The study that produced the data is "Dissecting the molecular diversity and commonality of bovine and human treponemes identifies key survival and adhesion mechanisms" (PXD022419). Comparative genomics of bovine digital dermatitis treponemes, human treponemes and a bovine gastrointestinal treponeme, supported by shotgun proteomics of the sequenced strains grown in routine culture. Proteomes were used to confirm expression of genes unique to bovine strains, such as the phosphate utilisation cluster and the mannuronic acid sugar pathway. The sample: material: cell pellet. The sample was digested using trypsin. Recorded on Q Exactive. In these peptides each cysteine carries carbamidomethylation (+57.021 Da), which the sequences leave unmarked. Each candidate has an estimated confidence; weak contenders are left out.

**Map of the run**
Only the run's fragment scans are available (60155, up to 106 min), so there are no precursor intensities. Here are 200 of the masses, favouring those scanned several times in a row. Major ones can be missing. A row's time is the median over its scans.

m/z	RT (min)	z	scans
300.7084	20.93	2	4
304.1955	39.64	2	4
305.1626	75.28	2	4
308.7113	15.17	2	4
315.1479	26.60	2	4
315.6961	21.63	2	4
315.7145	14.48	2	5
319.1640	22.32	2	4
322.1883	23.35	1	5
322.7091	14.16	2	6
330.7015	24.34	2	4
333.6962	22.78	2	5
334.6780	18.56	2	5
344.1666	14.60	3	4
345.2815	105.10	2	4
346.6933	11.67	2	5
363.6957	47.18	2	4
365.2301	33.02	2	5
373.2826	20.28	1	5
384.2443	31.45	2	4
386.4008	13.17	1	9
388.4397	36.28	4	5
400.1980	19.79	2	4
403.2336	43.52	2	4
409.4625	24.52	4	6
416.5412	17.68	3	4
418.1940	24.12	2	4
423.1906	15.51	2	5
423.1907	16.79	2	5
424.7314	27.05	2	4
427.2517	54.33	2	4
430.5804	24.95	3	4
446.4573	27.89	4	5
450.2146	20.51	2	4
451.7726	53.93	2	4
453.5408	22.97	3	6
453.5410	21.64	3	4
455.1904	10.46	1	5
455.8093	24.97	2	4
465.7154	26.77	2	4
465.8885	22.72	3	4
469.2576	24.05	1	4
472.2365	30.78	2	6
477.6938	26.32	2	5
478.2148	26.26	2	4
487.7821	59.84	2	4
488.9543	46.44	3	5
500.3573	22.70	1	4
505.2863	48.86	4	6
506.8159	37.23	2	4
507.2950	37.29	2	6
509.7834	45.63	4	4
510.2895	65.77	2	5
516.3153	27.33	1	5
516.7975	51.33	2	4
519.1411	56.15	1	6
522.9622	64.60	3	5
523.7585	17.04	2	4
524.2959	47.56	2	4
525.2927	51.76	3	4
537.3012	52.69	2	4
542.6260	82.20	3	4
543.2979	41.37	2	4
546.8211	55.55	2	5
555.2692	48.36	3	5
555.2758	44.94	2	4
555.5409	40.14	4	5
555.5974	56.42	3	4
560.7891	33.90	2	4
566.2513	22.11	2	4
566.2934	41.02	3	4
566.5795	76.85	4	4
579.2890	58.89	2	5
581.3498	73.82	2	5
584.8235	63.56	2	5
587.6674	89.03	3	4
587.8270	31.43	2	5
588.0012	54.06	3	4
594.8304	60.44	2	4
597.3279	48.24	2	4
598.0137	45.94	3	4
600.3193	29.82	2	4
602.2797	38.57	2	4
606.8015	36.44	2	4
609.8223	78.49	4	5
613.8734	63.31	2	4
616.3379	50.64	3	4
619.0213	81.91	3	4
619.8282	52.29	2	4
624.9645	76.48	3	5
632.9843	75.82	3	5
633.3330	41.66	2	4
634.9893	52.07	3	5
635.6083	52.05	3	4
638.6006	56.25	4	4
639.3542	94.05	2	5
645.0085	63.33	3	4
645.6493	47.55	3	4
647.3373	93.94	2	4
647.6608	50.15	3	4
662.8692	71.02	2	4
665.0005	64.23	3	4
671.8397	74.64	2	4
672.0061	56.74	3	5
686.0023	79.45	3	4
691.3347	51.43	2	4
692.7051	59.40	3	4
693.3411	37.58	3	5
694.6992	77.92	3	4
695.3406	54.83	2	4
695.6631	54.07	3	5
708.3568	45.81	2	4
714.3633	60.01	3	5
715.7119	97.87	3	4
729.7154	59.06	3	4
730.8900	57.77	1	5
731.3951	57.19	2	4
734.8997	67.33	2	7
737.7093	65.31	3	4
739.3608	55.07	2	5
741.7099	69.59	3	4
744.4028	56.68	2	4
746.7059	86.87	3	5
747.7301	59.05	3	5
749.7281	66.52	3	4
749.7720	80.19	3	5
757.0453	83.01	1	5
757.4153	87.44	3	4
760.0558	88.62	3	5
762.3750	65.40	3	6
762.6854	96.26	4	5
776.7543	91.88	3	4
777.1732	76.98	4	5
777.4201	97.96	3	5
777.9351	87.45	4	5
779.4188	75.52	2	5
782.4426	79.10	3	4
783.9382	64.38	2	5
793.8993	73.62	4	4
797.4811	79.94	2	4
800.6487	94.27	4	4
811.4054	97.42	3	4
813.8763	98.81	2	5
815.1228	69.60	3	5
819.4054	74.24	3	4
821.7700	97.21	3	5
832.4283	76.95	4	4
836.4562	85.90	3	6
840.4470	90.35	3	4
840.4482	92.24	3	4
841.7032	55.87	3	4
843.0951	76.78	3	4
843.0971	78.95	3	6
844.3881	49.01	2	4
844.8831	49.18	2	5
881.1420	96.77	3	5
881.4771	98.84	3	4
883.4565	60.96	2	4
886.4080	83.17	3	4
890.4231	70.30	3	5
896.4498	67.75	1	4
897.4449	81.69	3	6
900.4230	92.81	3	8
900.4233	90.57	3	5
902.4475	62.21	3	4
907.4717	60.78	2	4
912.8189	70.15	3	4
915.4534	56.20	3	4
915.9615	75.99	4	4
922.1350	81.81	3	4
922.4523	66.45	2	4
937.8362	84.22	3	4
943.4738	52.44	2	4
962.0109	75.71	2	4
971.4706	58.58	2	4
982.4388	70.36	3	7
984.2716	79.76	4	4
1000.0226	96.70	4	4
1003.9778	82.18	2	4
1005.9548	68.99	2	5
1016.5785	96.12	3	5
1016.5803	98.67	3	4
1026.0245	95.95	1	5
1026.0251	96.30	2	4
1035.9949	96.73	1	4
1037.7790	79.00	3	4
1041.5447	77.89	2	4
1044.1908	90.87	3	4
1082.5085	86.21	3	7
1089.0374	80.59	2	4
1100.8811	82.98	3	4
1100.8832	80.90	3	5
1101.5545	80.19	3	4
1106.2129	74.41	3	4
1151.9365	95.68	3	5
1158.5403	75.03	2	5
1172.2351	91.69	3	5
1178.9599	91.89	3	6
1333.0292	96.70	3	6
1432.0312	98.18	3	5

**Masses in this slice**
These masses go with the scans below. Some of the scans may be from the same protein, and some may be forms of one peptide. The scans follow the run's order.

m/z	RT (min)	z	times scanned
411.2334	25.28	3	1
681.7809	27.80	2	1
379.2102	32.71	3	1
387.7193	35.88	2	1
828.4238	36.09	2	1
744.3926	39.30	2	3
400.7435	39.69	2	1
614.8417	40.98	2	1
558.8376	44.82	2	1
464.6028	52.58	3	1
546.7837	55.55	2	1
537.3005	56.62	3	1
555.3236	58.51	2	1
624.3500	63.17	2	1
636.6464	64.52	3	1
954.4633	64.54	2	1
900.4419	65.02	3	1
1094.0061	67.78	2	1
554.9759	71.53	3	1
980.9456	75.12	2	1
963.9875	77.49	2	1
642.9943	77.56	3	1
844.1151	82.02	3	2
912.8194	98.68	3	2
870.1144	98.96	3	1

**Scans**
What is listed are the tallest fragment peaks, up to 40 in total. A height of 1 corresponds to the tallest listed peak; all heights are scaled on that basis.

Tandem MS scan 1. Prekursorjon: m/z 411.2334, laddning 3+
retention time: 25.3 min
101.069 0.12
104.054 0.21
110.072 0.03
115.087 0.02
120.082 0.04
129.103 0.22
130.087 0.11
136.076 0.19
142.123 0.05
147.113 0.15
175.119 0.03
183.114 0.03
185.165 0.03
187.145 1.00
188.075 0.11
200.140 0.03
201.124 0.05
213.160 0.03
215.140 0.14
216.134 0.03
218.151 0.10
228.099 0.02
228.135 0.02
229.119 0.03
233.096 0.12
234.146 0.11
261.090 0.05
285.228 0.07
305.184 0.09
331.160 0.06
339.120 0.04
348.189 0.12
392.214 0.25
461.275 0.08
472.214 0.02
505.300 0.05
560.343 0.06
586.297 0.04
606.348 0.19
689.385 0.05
Proposed peptide: not identified

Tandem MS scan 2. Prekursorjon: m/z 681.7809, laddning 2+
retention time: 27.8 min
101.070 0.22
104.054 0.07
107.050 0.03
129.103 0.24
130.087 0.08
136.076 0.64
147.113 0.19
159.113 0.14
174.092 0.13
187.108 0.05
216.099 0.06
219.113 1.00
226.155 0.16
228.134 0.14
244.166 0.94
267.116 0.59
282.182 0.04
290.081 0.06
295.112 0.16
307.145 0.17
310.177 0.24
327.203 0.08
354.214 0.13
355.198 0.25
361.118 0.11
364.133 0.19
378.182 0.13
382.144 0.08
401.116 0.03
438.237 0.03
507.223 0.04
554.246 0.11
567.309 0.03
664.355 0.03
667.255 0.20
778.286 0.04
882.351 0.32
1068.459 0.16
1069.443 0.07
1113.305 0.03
Proposed peptide: YMSVSQCEACK, probability 99%
From: UvrABC system protein A (uvrA, A0A0B7GW84, Treponema phagedenis)
Fragment annotation:
101.070,Q immonium
104.054,M immonium
129.103,y1-18
130.087,y1-17
136.076,Y immonium
147.113,y1
159.113,int SV-28
187.108,int SV
216.099,int SQ
267.116,a2
290.081,int CE
295.112,b2
307.145,y2
361.118,int CEA
364.133,b3-18
378.182,y3
382.144,b3
507.223,y4
667.255,y5
778.286,y6-17
882.351,y7
1068.459,y9

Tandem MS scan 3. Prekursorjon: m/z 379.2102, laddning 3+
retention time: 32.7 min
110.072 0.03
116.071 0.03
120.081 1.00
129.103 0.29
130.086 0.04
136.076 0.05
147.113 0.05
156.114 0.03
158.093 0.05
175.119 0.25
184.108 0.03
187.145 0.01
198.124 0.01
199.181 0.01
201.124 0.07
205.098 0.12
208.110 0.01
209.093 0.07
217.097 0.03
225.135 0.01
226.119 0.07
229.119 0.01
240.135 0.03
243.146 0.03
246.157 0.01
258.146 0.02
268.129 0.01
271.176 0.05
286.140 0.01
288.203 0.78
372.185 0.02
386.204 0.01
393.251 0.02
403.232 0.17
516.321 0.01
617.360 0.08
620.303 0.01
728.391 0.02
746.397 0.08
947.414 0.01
Proposed peptide: FNKETLDIR, probability 99%
From: UvrABC system protein A (uvrA, A0A0B7GW84, Treponema phagedenis)
Fragment annotation:
120.081,F immonium
158.093,y1-17
175.119,y1
201.124,int LD-28
229.119,int LD
240.135,int KE-18
243.146,int NK
258.146,int KE
271.176,y2-17
288.203,y2
386.204,y3-17
403.232,y3
516.321,y4
617.360,y5
620.303,b5
728.391,y6-18
746.397,y6

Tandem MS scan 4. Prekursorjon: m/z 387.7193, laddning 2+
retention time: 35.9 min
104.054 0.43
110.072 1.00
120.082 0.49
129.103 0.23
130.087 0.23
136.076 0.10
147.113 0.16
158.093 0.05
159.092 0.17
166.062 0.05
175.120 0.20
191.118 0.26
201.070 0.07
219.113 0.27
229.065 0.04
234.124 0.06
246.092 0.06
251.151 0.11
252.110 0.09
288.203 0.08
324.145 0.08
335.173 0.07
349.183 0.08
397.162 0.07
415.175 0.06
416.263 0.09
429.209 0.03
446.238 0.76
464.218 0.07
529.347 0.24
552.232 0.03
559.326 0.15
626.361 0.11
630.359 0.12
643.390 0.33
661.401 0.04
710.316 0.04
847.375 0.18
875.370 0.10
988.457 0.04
Proposed peptide: MGGLLQR, probability 90%
From: Beta-N-acetylhexosaminidase (FUT82_10895, A0AAE6IUE8, Treponema phagedenis)
Fragment annotation:
104.054,M immonium
158.093,y1-17
175.120,y1
246.092,b3
416.263,y3
529.347,y4
626.361,y6-17
643.390,y6

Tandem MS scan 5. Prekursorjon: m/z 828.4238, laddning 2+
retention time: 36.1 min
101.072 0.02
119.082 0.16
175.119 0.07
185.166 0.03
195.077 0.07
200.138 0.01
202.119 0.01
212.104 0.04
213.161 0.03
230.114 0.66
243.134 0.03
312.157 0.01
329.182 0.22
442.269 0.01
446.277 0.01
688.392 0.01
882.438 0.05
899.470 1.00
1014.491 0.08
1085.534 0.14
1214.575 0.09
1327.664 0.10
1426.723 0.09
Proposed peptide: TQVIEADPNNQTGLR, probability 99%
From: Thioredoxin family protein (FUT82_13840, A0A0B7GT42, Treponema phagedenis)
Fragment annotation:
101.072,Q immonium
175.119,y1
185.166,int VI-28
202.119,a2
212.104,b2-18
213.161,int VI
230.114,b2
243.134,int IE
312.157,b3-17
329.182,b3
442.269,b4
446.277,y4
882.438,y8-17
899.470,y8
1014.491,y9
1085.534,y10
1214.575,y11
1327.664,y12
1426.723,y13

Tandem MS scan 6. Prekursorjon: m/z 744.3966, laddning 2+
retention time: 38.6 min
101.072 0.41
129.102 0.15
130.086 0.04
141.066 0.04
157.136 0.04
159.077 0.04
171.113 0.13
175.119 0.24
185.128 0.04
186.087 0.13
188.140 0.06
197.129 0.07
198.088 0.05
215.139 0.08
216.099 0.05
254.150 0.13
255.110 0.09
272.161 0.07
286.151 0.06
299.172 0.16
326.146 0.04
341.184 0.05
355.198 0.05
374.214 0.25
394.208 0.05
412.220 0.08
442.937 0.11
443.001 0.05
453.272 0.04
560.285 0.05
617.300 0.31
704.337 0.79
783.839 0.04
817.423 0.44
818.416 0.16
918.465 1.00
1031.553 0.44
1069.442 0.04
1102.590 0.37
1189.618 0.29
Proposed peptide: LGQSALTLSGGEAQR, probability 99%
From: UvrABC system protein A (uvrA, A0A0B7GW84, Treponema phagedenis)
Fragment annotation:
101.072,Q immonium
141.066,int SA-18
157.136,int AL-28
159.077,int SA
171.113,b2
175.119,y1
185.128,int AL
186.087,int GQ
197.129,int LT-18
198.088,int QS-18
215.139,int LT
216.099,int QS
254.150,int SAL-18
272.161,int SAL
286.151,y2-17
299.172,b3
374.214,y3
560.285,y5
617.300,y6
704.337,y7
817.423,y8
918.465,y9
1031.553,y10
1102.590,y11
1189.618,y12

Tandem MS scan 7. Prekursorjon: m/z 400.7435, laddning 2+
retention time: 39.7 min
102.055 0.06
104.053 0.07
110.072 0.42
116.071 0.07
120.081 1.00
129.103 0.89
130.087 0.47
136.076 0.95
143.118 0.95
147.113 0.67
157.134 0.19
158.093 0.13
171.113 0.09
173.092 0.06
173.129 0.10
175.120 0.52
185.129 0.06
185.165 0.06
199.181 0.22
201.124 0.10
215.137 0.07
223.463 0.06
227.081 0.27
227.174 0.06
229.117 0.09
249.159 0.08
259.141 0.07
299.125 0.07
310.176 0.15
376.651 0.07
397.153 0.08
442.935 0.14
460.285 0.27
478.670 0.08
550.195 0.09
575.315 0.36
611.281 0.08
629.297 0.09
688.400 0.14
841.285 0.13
Proposed peptide: none found

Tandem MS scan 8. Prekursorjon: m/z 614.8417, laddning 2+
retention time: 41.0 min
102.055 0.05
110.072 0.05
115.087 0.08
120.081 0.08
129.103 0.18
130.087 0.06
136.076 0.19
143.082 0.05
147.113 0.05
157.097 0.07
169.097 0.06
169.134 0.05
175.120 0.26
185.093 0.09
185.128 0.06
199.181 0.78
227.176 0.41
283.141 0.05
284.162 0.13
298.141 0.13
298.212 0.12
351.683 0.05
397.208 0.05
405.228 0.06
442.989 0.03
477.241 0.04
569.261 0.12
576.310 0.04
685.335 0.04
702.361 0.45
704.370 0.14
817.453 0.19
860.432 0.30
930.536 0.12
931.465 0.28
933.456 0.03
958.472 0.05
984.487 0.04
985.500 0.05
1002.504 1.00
Proposed peptide: IIAAGTPAEVMR, probability 99%
From: UvrABC system protein A (uvrA, A0A0B7GW84, Treponema phagedenis)
Fragment annotation:
102.055,E immonium
115.087,int AA-28
143.082,int AA
169.097,int PA
175.120,y1
185.128,int IA
199.181,a2
227.176,b2
298.141,int PAE
298.212,b3
351.683,y6^2
397.208,int PAEV
405.228,y3
685.335,y6-17
702.361,y6
860.432,y8
931.465,y9
984.487,y10-18
1002.504,y10

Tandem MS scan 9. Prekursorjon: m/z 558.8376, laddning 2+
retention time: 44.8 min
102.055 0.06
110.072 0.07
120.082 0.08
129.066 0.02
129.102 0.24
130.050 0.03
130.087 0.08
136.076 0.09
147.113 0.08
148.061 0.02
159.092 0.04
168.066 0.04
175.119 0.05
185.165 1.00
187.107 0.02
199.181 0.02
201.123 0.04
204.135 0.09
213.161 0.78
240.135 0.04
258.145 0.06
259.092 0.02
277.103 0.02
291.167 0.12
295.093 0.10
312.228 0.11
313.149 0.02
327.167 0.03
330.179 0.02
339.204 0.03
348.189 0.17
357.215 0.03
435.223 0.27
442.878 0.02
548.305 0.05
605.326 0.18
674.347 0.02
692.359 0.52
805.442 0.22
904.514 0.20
Proposed peptide: LVVISGLSGSGK, probability 99%
From: UvrABC system protein A (uvrA, A0A0B7GW84, Treponema phagedenis)
Fragment annotation:
129.102,y1-18
130.087,y1-17
147.113,y1
185.165,a2
187.107,y2-17
201.123,int IS
204.135,y2
213.161,b2
240.135,int ISG-18
258.145,int ISG
291.167,y3
312.228,b3
330.179,y4-18
348.189,y4
357.215,int VISG
435.223,y5
548.305,y6
605.326,y7
674.347,y8-18
692.359,y8
805.442,y9
904.514,y10

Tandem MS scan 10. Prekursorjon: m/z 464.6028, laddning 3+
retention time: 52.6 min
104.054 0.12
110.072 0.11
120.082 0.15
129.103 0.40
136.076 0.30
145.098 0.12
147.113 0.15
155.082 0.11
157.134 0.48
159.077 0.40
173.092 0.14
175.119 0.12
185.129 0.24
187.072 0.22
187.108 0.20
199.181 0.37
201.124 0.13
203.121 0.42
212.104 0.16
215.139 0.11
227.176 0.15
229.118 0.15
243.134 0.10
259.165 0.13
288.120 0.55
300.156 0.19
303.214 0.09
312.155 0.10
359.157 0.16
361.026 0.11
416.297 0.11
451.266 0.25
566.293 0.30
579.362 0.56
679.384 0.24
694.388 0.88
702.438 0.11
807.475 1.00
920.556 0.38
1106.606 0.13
Proposed peptide: IATGEIIDYLRK, probability 99%
From: Thioredoxin family protein (FUT82_13840, A0A0B7GT42, Treponema phagedenis)
Fragment annotation:
129.103,y1-18
136.076,Y immonium
145.098,int AT-28
147.113,y1
155.082,int AT-18
157.134,a2
159.077,int TG
173.092,int AT
185.129,b2
187.072,int GE
199.181,int II-28
201.124,int ID-28
215.139,int EI-28
227.176,int II
229.118,int ID
243.134,int EI
288.120,int TGE
300.156,int GEI
303.214,y2
359.157,int ATGE
416.297,y3
579.362,y4
694.388,y5
807.475,y6
920.556,y7

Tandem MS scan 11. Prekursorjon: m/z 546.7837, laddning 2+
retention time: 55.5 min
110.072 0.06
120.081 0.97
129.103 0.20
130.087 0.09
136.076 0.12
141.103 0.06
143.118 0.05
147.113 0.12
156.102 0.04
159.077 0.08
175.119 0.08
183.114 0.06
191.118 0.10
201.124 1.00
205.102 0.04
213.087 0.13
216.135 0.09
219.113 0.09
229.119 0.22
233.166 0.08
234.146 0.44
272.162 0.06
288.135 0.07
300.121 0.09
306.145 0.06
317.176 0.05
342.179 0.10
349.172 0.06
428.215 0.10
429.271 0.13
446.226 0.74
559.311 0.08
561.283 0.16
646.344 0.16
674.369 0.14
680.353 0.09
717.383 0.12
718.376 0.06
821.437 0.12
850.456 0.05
Proposed peptide: DLFASLPDSK, probability 99%
From: UvrABC system protein A (uvrA, A0A0B7GW84, Treponema phagedenis)
Fragment annotation:
120.081,F immonium
129.103,y1-18
130.087,y1-17
147.113,y1
191.118,int FA-28
201.124,a2
213.087,int PD
216.135,y2-18
219.113,int FA
229.119,b2
234.146,y2
288.135,int FAS-18
300.121,int PDS
306.145,int FAS
349.172,y3
428.215,y4-18
446.226,y4
559.311,y5
646.344,y6
717.383,y7
Apparently also in the isolation window: TGLFIAMPSR (2+), giving b2 159.077, y1 175.119, b3 272.162, y5 561.283, y6 674.369, y7 821.437

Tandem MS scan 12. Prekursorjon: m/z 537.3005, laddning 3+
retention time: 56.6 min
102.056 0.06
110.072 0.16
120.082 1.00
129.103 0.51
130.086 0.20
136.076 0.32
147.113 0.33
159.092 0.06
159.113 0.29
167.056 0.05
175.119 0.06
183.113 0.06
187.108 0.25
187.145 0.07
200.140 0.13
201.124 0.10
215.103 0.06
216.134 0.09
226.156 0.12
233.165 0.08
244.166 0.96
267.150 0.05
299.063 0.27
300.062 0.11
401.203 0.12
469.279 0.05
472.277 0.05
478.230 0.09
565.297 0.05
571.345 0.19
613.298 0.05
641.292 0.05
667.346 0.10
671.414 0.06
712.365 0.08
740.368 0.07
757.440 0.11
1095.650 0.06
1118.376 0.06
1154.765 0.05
Proposed peptide: FSKDYVLSVVDIPK, probability 99%
From: Thioredoxin family protein (FUT82_13840, A0A0B7GT42, Treponema phagedenis)
Fragment annotation:
120.082,F immonium
129.103,y1-18
130.086,y1-17
136.076,Y immonium
147.113,y1
159.113,int SV-28
183.113,int LS-18
187.108,int SV
201.124,int LS
215.103,int VD
216.134,int SK
226.156,y2-18
244.166,y2
401.203,int SVVD
472.277,y4
478.230,b4
571.345,y5
613.298,a5
641.292,b5
712.365,a6
740.368,b6
757.440,y7

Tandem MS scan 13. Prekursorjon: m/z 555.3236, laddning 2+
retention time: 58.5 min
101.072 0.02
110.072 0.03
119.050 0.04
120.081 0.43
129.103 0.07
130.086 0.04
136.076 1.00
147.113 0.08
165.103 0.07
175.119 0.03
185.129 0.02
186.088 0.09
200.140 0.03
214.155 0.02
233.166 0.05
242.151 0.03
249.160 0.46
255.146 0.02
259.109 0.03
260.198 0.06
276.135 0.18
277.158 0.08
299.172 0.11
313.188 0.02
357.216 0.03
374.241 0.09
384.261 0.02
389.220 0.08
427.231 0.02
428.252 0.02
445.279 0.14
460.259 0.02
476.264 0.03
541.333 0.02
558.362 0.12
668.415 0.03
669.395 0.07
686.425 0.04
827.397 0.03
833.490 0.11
Proposed peptide: YLFQIANIK, probability 99%
From: Thioredoxin family protein (FUT82_13840, A0A0B7GT42, Treponema phagedenis)
Fragment annotation:
101.072,Q immonium
120.081,F immonium
129.103,y1-18
130.086,y1-17
136.076,Y immonium
147.113,y1
185.129,int IA
186.088,int AN
214.155,int QI-28
242.151,int QI
249.160,a2
260.198,y2
276.135,int FQ
277.158,b2
299.172,int IAN
313.188,int QIA
357.216,y3-17
374.241,y3
389.220,int LFQ
427.231,int QIAN
428.252,y4-17
445.279,y4
460.259,int FQIA
541.333,y5-17
558.362,y5
669.395,y6-17
686.425,y6
833.490,y7

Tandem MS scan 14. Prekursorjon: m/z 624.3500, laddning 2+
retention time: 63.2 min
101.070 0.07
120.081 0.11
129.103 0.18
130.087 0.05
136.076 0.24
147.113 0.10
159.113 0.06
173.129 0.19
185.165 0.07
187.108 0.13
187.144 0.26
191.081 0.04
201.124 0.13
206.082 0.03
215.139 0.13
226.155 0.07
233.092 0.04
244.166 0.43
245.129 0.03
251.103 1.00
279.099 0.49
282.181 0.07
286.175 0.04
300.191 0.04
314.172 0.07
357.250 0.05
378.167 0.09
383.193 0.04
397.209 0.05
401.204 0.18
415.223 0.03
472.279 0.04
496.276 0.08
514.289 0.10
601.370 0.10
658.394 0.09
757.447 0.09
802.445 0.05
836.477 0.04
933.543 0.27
Compared with scan 12, this peptide measures about 362.19 Da lighter. Shared peaks include that scan's y1, y2, y4 and y7. Moved by the same mass: that scan's b5 to 279.099 (b2 here), b6 to 378.167 (b3 here).
Proposed peptide: DYVLSVVDIPK, probability 99%
From: Thioredoxin family protein (FUT82_13840, A0A0B7GT42, Treponema phagedenis)
Fragment annotation:
129.103,y1-18
130.087,y1-17
136.076,Y immonium
147.113,y1
159.113,int SV-28
173.129,int LS-28
187.108,int SV
201.124,int LS
226.155,y2-18
244.166,y2
251.103,a2
279.099,b2
282.181,int VLS-18
286.175,y5^2
300.191,int VLS
314.172,int VVD
357.250,y3
378.167,b3
401.204,int SVVD
472.279,y4
757.447,y7

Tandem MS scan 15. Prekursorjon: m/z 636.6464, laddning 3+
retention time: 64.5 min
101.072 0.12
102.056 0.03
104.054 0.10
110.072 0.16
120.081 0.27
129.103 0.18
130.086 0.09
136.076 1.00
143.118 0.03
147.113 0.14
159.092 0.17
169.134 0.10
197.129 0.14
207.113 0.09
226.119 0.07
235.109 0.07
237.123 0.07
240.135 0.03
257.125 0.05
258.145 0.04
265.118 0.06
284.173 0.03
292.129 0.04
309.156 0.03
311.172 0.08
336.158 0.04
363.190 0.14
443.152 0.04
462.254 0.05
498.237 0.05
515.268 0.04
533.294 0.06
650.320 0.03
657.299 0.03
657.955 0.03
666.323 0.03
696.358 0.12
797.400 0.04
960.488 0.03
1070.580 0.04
Proposed peptide: QSLWYQAAYTYAVSEK, probability 90%
From: Thioredoxin family protein (FUT82_13840, A0A0B7GT42, Treponema phagedenis)
Fragment annotation:
101.072,a1
102.056,E immonium
129.103,y1-18
130.086,y1-17
136.076,Y immonium
147.113,y1
159.092,W immonium
207.113,int AY-28
235.109,int AY
237.123,int YT-28
258.145,y2-18
265.118,int YT
292.129,int YQ
311.172,b3-18
336.158,int AYT
363.190,y3
462.254,y4
498.237,b4-17
515.268,b4
533.294,y5
696.358,y6
797.400,y7

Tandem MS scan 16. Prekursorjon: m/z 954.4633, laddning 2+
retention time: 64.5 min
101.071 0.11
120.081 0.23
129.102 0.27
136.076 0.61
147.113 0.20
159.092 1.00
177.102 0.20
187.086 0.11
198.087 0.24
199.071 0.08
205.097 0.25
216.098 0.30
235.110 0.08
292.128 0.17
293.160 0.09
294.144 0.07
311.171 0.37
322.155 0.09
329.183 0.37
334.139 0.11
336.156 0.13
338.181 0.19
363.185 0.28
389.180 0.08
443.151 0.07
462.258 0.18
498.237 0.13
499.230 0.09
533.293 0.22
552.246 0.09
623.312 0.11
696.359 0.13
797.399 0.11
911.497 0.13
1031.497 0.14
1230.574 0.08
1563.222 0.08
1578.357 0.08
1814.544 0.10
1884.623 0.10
Same neutral mass as scan 15, in a different charge state and at about the same time. Shared peaks include that scan's y1, y3, y4, y5, y6 and y7.
Proposed peptide: QSLWYQAAYTYAVSEK, probability 99%
From: Thioredoxin family protein (FUT82_13840, A0A0B7GT42, Treponema phagedenis)
Fragment annotation:
101.071,a1
129.102,y1-18
136.076,Y immonium
147.113,y1
159.092,W immonium
198.087,b2-18
199.071,b2-17
216.098,b2
235.110,int AY
292.128,int YQ
311.171,b3-18
329.183,b3
336.156,int AYT
363.185,y3
462.258,y4
498.237,b4-17
533.293,y5
696.359,y6
797.399,y7
1031.497,y9

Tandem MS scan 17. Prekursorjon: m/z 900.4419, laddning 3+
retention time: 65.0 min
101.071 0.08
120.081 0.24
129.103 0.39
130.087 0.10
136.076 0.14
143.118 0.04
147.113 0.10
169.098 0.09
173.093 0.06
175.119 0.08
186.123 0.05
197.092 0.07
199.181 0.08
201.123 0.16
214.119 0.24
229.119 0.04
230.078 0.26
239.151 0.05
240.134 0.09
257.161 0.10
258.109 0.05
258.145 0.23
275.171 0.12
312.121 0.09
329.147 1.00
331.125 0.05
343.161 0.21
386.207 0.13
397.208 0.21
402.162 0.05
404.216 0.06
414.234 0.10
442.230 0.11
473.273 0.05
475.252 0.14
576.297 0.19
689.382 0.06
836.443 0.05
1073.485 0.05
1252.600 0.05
Proposed peptide: VNDLISAGDAYKEAAESEFLTAEQK, probability 90%
From: Thioredoxin family protein (FUT82_13840, A0A0B7GT42, Treponema phagedenis)
Fragment annotation:
101.071,Q immonium
120.081,F immonium
129.103,y1-18
130.087,y1-17
136.076,Y immonium
147.113,y1
173.093,int TA
186.123,a2
197.092,b2-17
201.123,int IS
214.119,b2
229.119,int DL
230.078,int ND
257.161,y2-18
258.109,int EQ
258.145,y2-17
275.171,y2
312.121,b3-17
329.147,b3
331.125,int SAGD
343.161,int NDL
386.207,y3-18
404.216,y3
414.234,a4
442.230,b4
475.252,y4
576.297,y5
689.382,y6
1252.600,y11

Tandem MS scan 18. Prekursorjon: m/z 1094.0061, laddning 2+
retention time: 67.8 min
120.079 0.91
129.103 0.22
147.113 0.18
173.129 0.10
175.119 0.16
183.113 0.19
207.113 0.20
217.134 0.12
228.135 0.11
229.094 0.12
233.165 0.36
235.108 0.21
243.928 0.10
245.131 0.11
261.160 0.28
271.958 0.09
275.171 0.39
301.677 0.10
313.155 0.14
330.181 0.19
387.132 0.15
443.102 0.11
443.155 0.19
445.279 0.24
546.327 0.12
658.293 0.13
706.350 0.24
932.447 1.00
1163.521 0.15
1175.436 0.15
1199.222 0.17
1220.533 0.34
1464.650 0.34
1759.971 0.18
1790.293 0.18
Proposed peptide: LFSFNNPFGACPECTGLGAK, probability 99%
From: UvrABC system protein A (uvrA, A0A0B7GW84, Treponema phagedenis)
Fragment annotation:
120.079,F immonium
129.103,y1-18
147.113,y1
207.113,int FS-28
217.134,int PF-28
228.135,int GLG
229.094,int NN
233.165,a2
235.108,int FS
245.131,int PF
261.160,b2
275.171,y3
330.181,b3-18
387.132,int CPE
445.279,y5
546.327,y6
706.350,y7
932.447,y9
1163.521,y11
1220.533,y12
1464.650,y14

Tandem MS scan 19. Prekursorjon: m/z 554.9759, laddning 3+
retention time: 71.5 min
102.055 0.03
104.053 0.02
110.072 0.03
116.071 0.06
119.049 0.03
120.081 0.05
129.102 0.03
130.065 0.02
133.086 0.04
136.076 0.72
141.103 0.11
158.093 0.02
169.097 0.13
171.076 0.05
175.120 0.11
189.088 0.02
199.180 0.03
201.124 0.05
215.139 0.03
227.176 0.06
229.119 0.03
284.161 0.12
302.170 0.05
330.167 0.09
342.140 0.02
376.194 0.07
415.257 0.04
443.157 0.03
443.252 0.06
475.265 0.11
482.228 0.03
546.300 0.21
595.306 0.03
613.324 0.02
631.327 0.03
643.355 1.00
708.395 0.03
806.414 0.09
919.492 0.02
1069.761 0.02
Proposed peptide: STLLTDILYPAVSNR, probability 99%
From: UvrABC system protein A (uvrA, A0A0B7GW84, Treponema phagedenis)
Fragment annotation:
136.076,Y immonium
141.103,int PA-28
158.093,y1-17
169.097,int PA
171.076,b2-18
175.120,y1
189.088,b2
199.180,int LL-28
201.124,int DI-28
215.139,int TL
227.176,int LL
229.119,int DI
284.161,b3-18
302.170,b3
330.167,int LTD
376.194,y3
415.257,b4
443.252,int LLTD
475.265,y4
546.300,y5
613.324,b6-18
631.327,b6
643.355,y6
806.414,y7
919.492,y8

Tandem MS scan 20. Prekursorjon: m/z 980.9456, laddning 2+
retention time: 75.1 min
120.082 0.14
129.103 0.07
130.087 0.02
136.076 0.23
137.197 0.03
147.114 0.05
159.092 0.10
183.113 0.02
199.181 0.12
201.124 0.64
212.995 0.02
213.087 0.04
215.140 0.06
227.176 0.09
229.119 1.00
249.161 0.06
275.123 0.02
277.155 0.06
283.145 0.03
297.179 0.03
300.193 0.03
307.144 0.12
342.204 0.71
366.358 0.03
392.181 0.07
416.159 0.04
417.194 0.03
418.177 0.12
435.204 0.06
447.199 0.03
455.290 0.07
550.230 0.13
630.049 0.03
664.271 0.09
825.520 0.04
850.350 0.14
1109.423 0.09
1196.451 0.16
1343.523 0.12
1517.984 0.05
Proposed peptide: DLLLYFSGSDWNDQCK, probability 99%
From: Thioredoxin family protein (FUT82_13840, A0A0B7GT42, Treponema phagedenis)
Fragment annotation:
120.082,F immonium
129.103,y1-18
130.087,y1-17
136.076,Y immonium
147.114,y1
159.092,W immonium
199.181,int LL-28
201.124,a2
227.176,int LL
229.119,b2
249.161,int LY-28
277.155,int LY
307.144,y2
342.204,b3
416.159,int DWN
417.194,y3-18
418.177,y3-17
435.204,y3
455.290,b4
550.230,y4
664.271,y5
850.350,y6
1109.423,y9
1196.451,y10
1343.523,y11

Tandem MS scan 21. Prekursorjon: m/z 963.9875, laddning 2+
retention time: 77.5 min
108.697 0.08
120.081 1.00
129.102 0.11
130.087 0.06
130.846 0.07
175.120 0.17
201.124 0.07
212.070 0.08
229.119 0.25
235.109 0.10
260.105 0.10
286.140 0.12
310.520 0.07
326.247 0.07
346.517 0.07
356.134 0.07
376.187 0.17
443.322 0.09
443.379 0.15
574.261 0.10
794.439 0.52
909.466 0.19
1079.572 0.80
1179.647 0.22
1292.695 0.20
Proposed peptide: LDFMQNVGLDYLTLER, probability 90%
From: UvrABC system protein A (uvrA, A0A0B7GW84, Treponema phagedenis)
Fragment annotation:
120.081,F immonium
175.120,y1
201.124,a2
229.119,b2
260.105,int MQ
286.140,int GLD
376.187,b3
794.439,y6
909.466,y7
1079.572,y9
1292.695,y11

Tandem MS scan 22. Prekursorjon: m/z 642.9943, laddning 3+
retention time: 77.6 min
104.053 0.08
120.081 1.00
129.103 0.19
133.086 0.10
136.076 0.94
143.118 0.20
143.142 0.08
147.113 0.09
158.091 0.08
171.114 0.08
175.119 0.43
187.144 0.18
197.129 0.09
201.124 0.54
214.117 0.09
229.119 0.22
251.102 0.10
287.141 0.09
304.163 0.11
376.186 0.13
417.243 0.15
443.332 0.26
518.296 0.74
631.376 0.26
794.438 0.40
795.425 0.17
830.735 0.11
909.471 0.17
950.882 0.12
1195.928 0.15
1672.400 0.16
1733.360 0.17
Same neutral mass as scan 21, in a different charge state and at about the same time. Recurring here: scan 21's b2, b3, y1, y6 and y7.
Proposed peptide: LDFMQNVGLDYLTLER, probability 99%
From: UvrABC system protein A (uvrA, A0A0B7GW84, Treponema phagedenis)
Fragment annotation:
104.053,M immonium
120.081,F immonium
136.076,Y immonium
143.118,int GL-28
158.091,y1-17
171.114,int GL
175.119,y1
201.124,a2
214.117,int NV
229.119,b2
304.163,y2
376.186,b3
417.243,y3
518.296,y4
631.376,y5
794.438,y6
909.471,y7

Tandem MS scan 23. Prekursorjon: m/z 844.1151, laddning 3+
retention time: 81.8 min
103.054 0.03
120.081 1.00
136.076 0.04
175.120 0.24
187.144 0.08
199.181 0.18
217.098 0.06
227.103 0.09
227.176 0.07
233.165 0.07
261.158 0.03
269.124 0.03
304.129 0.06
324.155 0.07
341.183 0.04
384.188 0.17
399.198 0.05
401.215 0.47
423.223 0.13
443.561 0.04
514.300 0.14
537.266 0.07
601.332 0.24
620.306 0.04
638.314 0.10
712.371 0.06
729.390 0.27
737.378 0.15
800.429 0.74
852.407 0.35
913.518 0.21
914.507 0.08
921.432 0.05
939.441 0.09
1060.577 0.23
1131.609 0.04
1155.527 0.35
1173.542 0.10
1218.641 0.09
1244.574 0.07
Proposed peptide: IIPPEVNTVDSFSAFIAQSLPER, probability 99%
From: Thioredoxin family protein (FUT82_13840, A0A0B7GT42, Treponema phagedenis)
Fragment annotation:
120.081,F immonium
175.120,y1
199.181,a2
227.103,int PE
227.176,b2
233.165,int FI-28
261.158,int FI
324.155,int PPE
384.188,y3-17
401.215,y3
423.223,int PPEV
514.300,y4
537.266,int PPEVN
601.332,y5
638.314,int PPEVNT
712.371,y6-17
729.390,y6
800.429,y7
913.518,y8
1060.577,y9
1131.609,y10
1218.641,y11

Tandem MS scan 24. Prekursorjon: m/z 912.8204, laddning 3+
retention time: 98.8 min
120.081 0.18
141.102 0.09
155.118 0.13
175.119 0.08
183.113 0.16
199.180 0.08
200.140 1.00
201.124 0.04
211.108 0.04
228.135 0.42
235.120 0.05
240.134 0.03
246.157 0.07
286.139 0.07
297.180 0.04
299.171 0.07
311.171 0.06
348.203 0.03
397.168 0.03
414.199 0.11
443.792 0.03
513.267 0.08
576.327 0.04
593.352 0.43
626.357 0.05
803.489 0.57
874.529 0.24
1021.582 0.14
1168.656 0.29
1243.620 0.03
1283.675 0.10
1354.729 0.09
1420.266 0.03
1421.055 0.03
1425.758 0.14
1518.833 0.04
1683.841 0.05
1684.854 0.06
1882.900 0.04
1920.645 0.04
Proposed peptide: NIADVLNLTVEEAADFFAPIPHIAR, probability 99%
From: UvrABC system protein A (uvrA, A0A0B7GW84, Treponema phagedenis)
Fragment annotation:
120.081,F immonium
175.119,y1
183.113,int TV-18
200.140,a2
201.124,int TV
211.108,b2-17
228.135,b2
235.120,int PH
246.157,y2
286.139,int ADV
297.180,y5^2
299.171,b3
348.203,int IPH
397.168,b4-17
414.199,b4
513.267,b5
576.327,y5-17
593.352,y5
626.357,b6
803.489,y7
874.529,y8
1168.656,y10
1354.729,y12
1425.758,y13
1683.841,y15
1684.854,y15 13C

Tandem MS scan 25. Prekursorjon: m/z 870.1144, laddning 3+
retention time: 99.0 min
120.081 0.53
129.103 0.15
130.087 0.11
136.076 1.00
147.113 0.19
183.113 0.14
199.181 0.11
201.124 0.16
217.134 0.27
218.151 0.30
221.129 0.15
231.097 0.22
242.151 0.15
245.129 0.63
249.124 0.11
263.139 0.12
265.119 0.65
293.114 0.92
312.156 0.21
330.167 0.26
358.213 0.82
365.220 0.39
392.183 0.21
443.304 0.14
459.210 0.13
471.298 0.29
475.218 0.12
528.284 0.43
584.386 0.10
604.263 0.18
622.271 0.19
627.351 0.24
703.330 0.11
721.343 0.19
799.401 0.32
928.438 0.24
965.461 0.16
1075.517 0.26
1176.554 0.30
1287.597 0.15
Proposed peptide: YEVTEVPFLILQTFEGDVYFAK, probability 99%
From: Thioredoxin family protein (FUT82_13840, A0A0B7GT42, Treponema phagedenis)
Fragment annotation:
120.081,F immonium
129.103,y1-18
130.087,y1-17
136.076,Y immonium
147.113,y1
183.113,y3^2
201.124,y2-17
217.134,int PF-28
218.151,y2
221.129,int TF-28
231.097,int TE
242.151,int LQ
245.129,int PF
249.124,int TF
263.139,int VY
265.119,a2
293.114,b2
312.156,int EVT-18
330.167,int EVT
358.213,int PFL
365.220,y3
392.183,b3
459.210,int EVTE
471.298,int PFLI
475.218,b4-18
528.284,y4
584.386,int PFLIL
604.263,b5-18
622.271,b5
627.351,y5
703.330,b6-18
721.343,b6
799.401,y7
928.438,y8
965.461,b8
1075.517,y9
1176.554,y10
1287.597,y11-17

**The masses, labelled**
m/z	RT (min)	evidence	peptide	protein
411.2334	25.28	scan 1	unknown	-
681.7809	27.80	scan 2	YMSVSQCEACK	uvrA
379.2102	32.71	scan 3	FNKETLDIR	uvrA
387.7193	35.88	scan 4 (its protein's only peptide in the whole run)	MGGLLQR	Beta-N-acetylhexosaminidase (A0AAE6IUE8) (rests on one peptide)
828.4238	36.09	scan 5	TQVIEADPNNQTGLR	Thioredoxin family protein (A0A0B7GT42)
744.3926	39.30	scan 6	LGQSALTLSGGEAQR	uvrA
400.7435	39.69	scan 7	unknown	-
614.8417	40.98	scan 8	IIAAGTPAEVMR	uvrA
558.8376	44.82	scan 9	LVVISGLSGSGK	uvrA
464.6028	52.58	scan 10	IATGEIIDYLRK	Thioredoxin family protein (A0A0B7GT42)
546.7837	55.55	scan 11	DLFASLPDSK	uvrA
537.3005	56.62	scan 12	FSKDYVLSVVDIPK	Thioredoxin family protein (A0A0B7GT42)
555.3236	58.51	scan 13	YLFQIANIK	Thioredoxin family protein (A0A0B7GT42)
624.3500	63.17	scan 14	DYVLSVVDIPK	Thioredoxin family protein (A0A0B7GT42)
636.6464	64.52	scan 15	QSLWYQAAYTYAVSEK	Thioredoxin family protein (A0A0B7GT42)
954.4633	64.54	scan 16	QSLWYQAAYTYAVSEK	Thioredoxin family protein (A0A0B7GT42)
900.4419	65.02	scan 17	VNDLISAGDAYKEAAESEFLTAEQK	Thioredoxin family protein (A0A0B7GT42)
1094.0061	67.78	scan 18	LFSFNNPFGACPECTGLGAK	uvrA
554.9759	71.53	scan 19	STLLTDILYPAVSNR	uvrA
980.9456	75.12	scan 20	DLLLYFSGSDWNDQCK	Thioredoxin family protein (A0A0B7GT42)
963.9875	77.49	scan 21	LDFMQNVGLDYLTLER	uvrA
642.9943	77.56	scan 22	LDFMQNVGLDYLTLER	uvrA
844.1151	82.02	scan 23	IIPPEVNTVDSFSAFIAQSLPER	Thioredoxin family protein (A0A0B7GT42)
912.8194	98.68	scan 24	NIADVLNLTVEEAADFFAPIPHIAR	uvrA
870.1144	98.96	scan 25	YEVTEVPFLILQTFEGDVYFAK	Thioredoxin family protein (A0A0B7GT42)

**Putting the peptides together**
- Scans 2, 3, 6, 8, 9, 11, 18, 19, 21, 22 and 24: 10 peptides of UvrABC system protein A (uvrA, A0A0B7GW84, Treponema phagedenis). These scans cover residues 38-49, 281-300, 415-425, 482-497, 586-597, 661-675, 726-735, 784-792, 797-821 and 836-850 of its 959 residues.
- Scans 5, 10, 12, 13, 14, 15, 16, 17, 20, 23 and 25: 10 peptides of Thioredoxin family protein (FUT82_13840, A0A0B7GT42, Treponema phagedenis). These scans cover residues 42-57, 72-85, 105-149, 191-205, 208-216 and 223-275 of its 302 residues.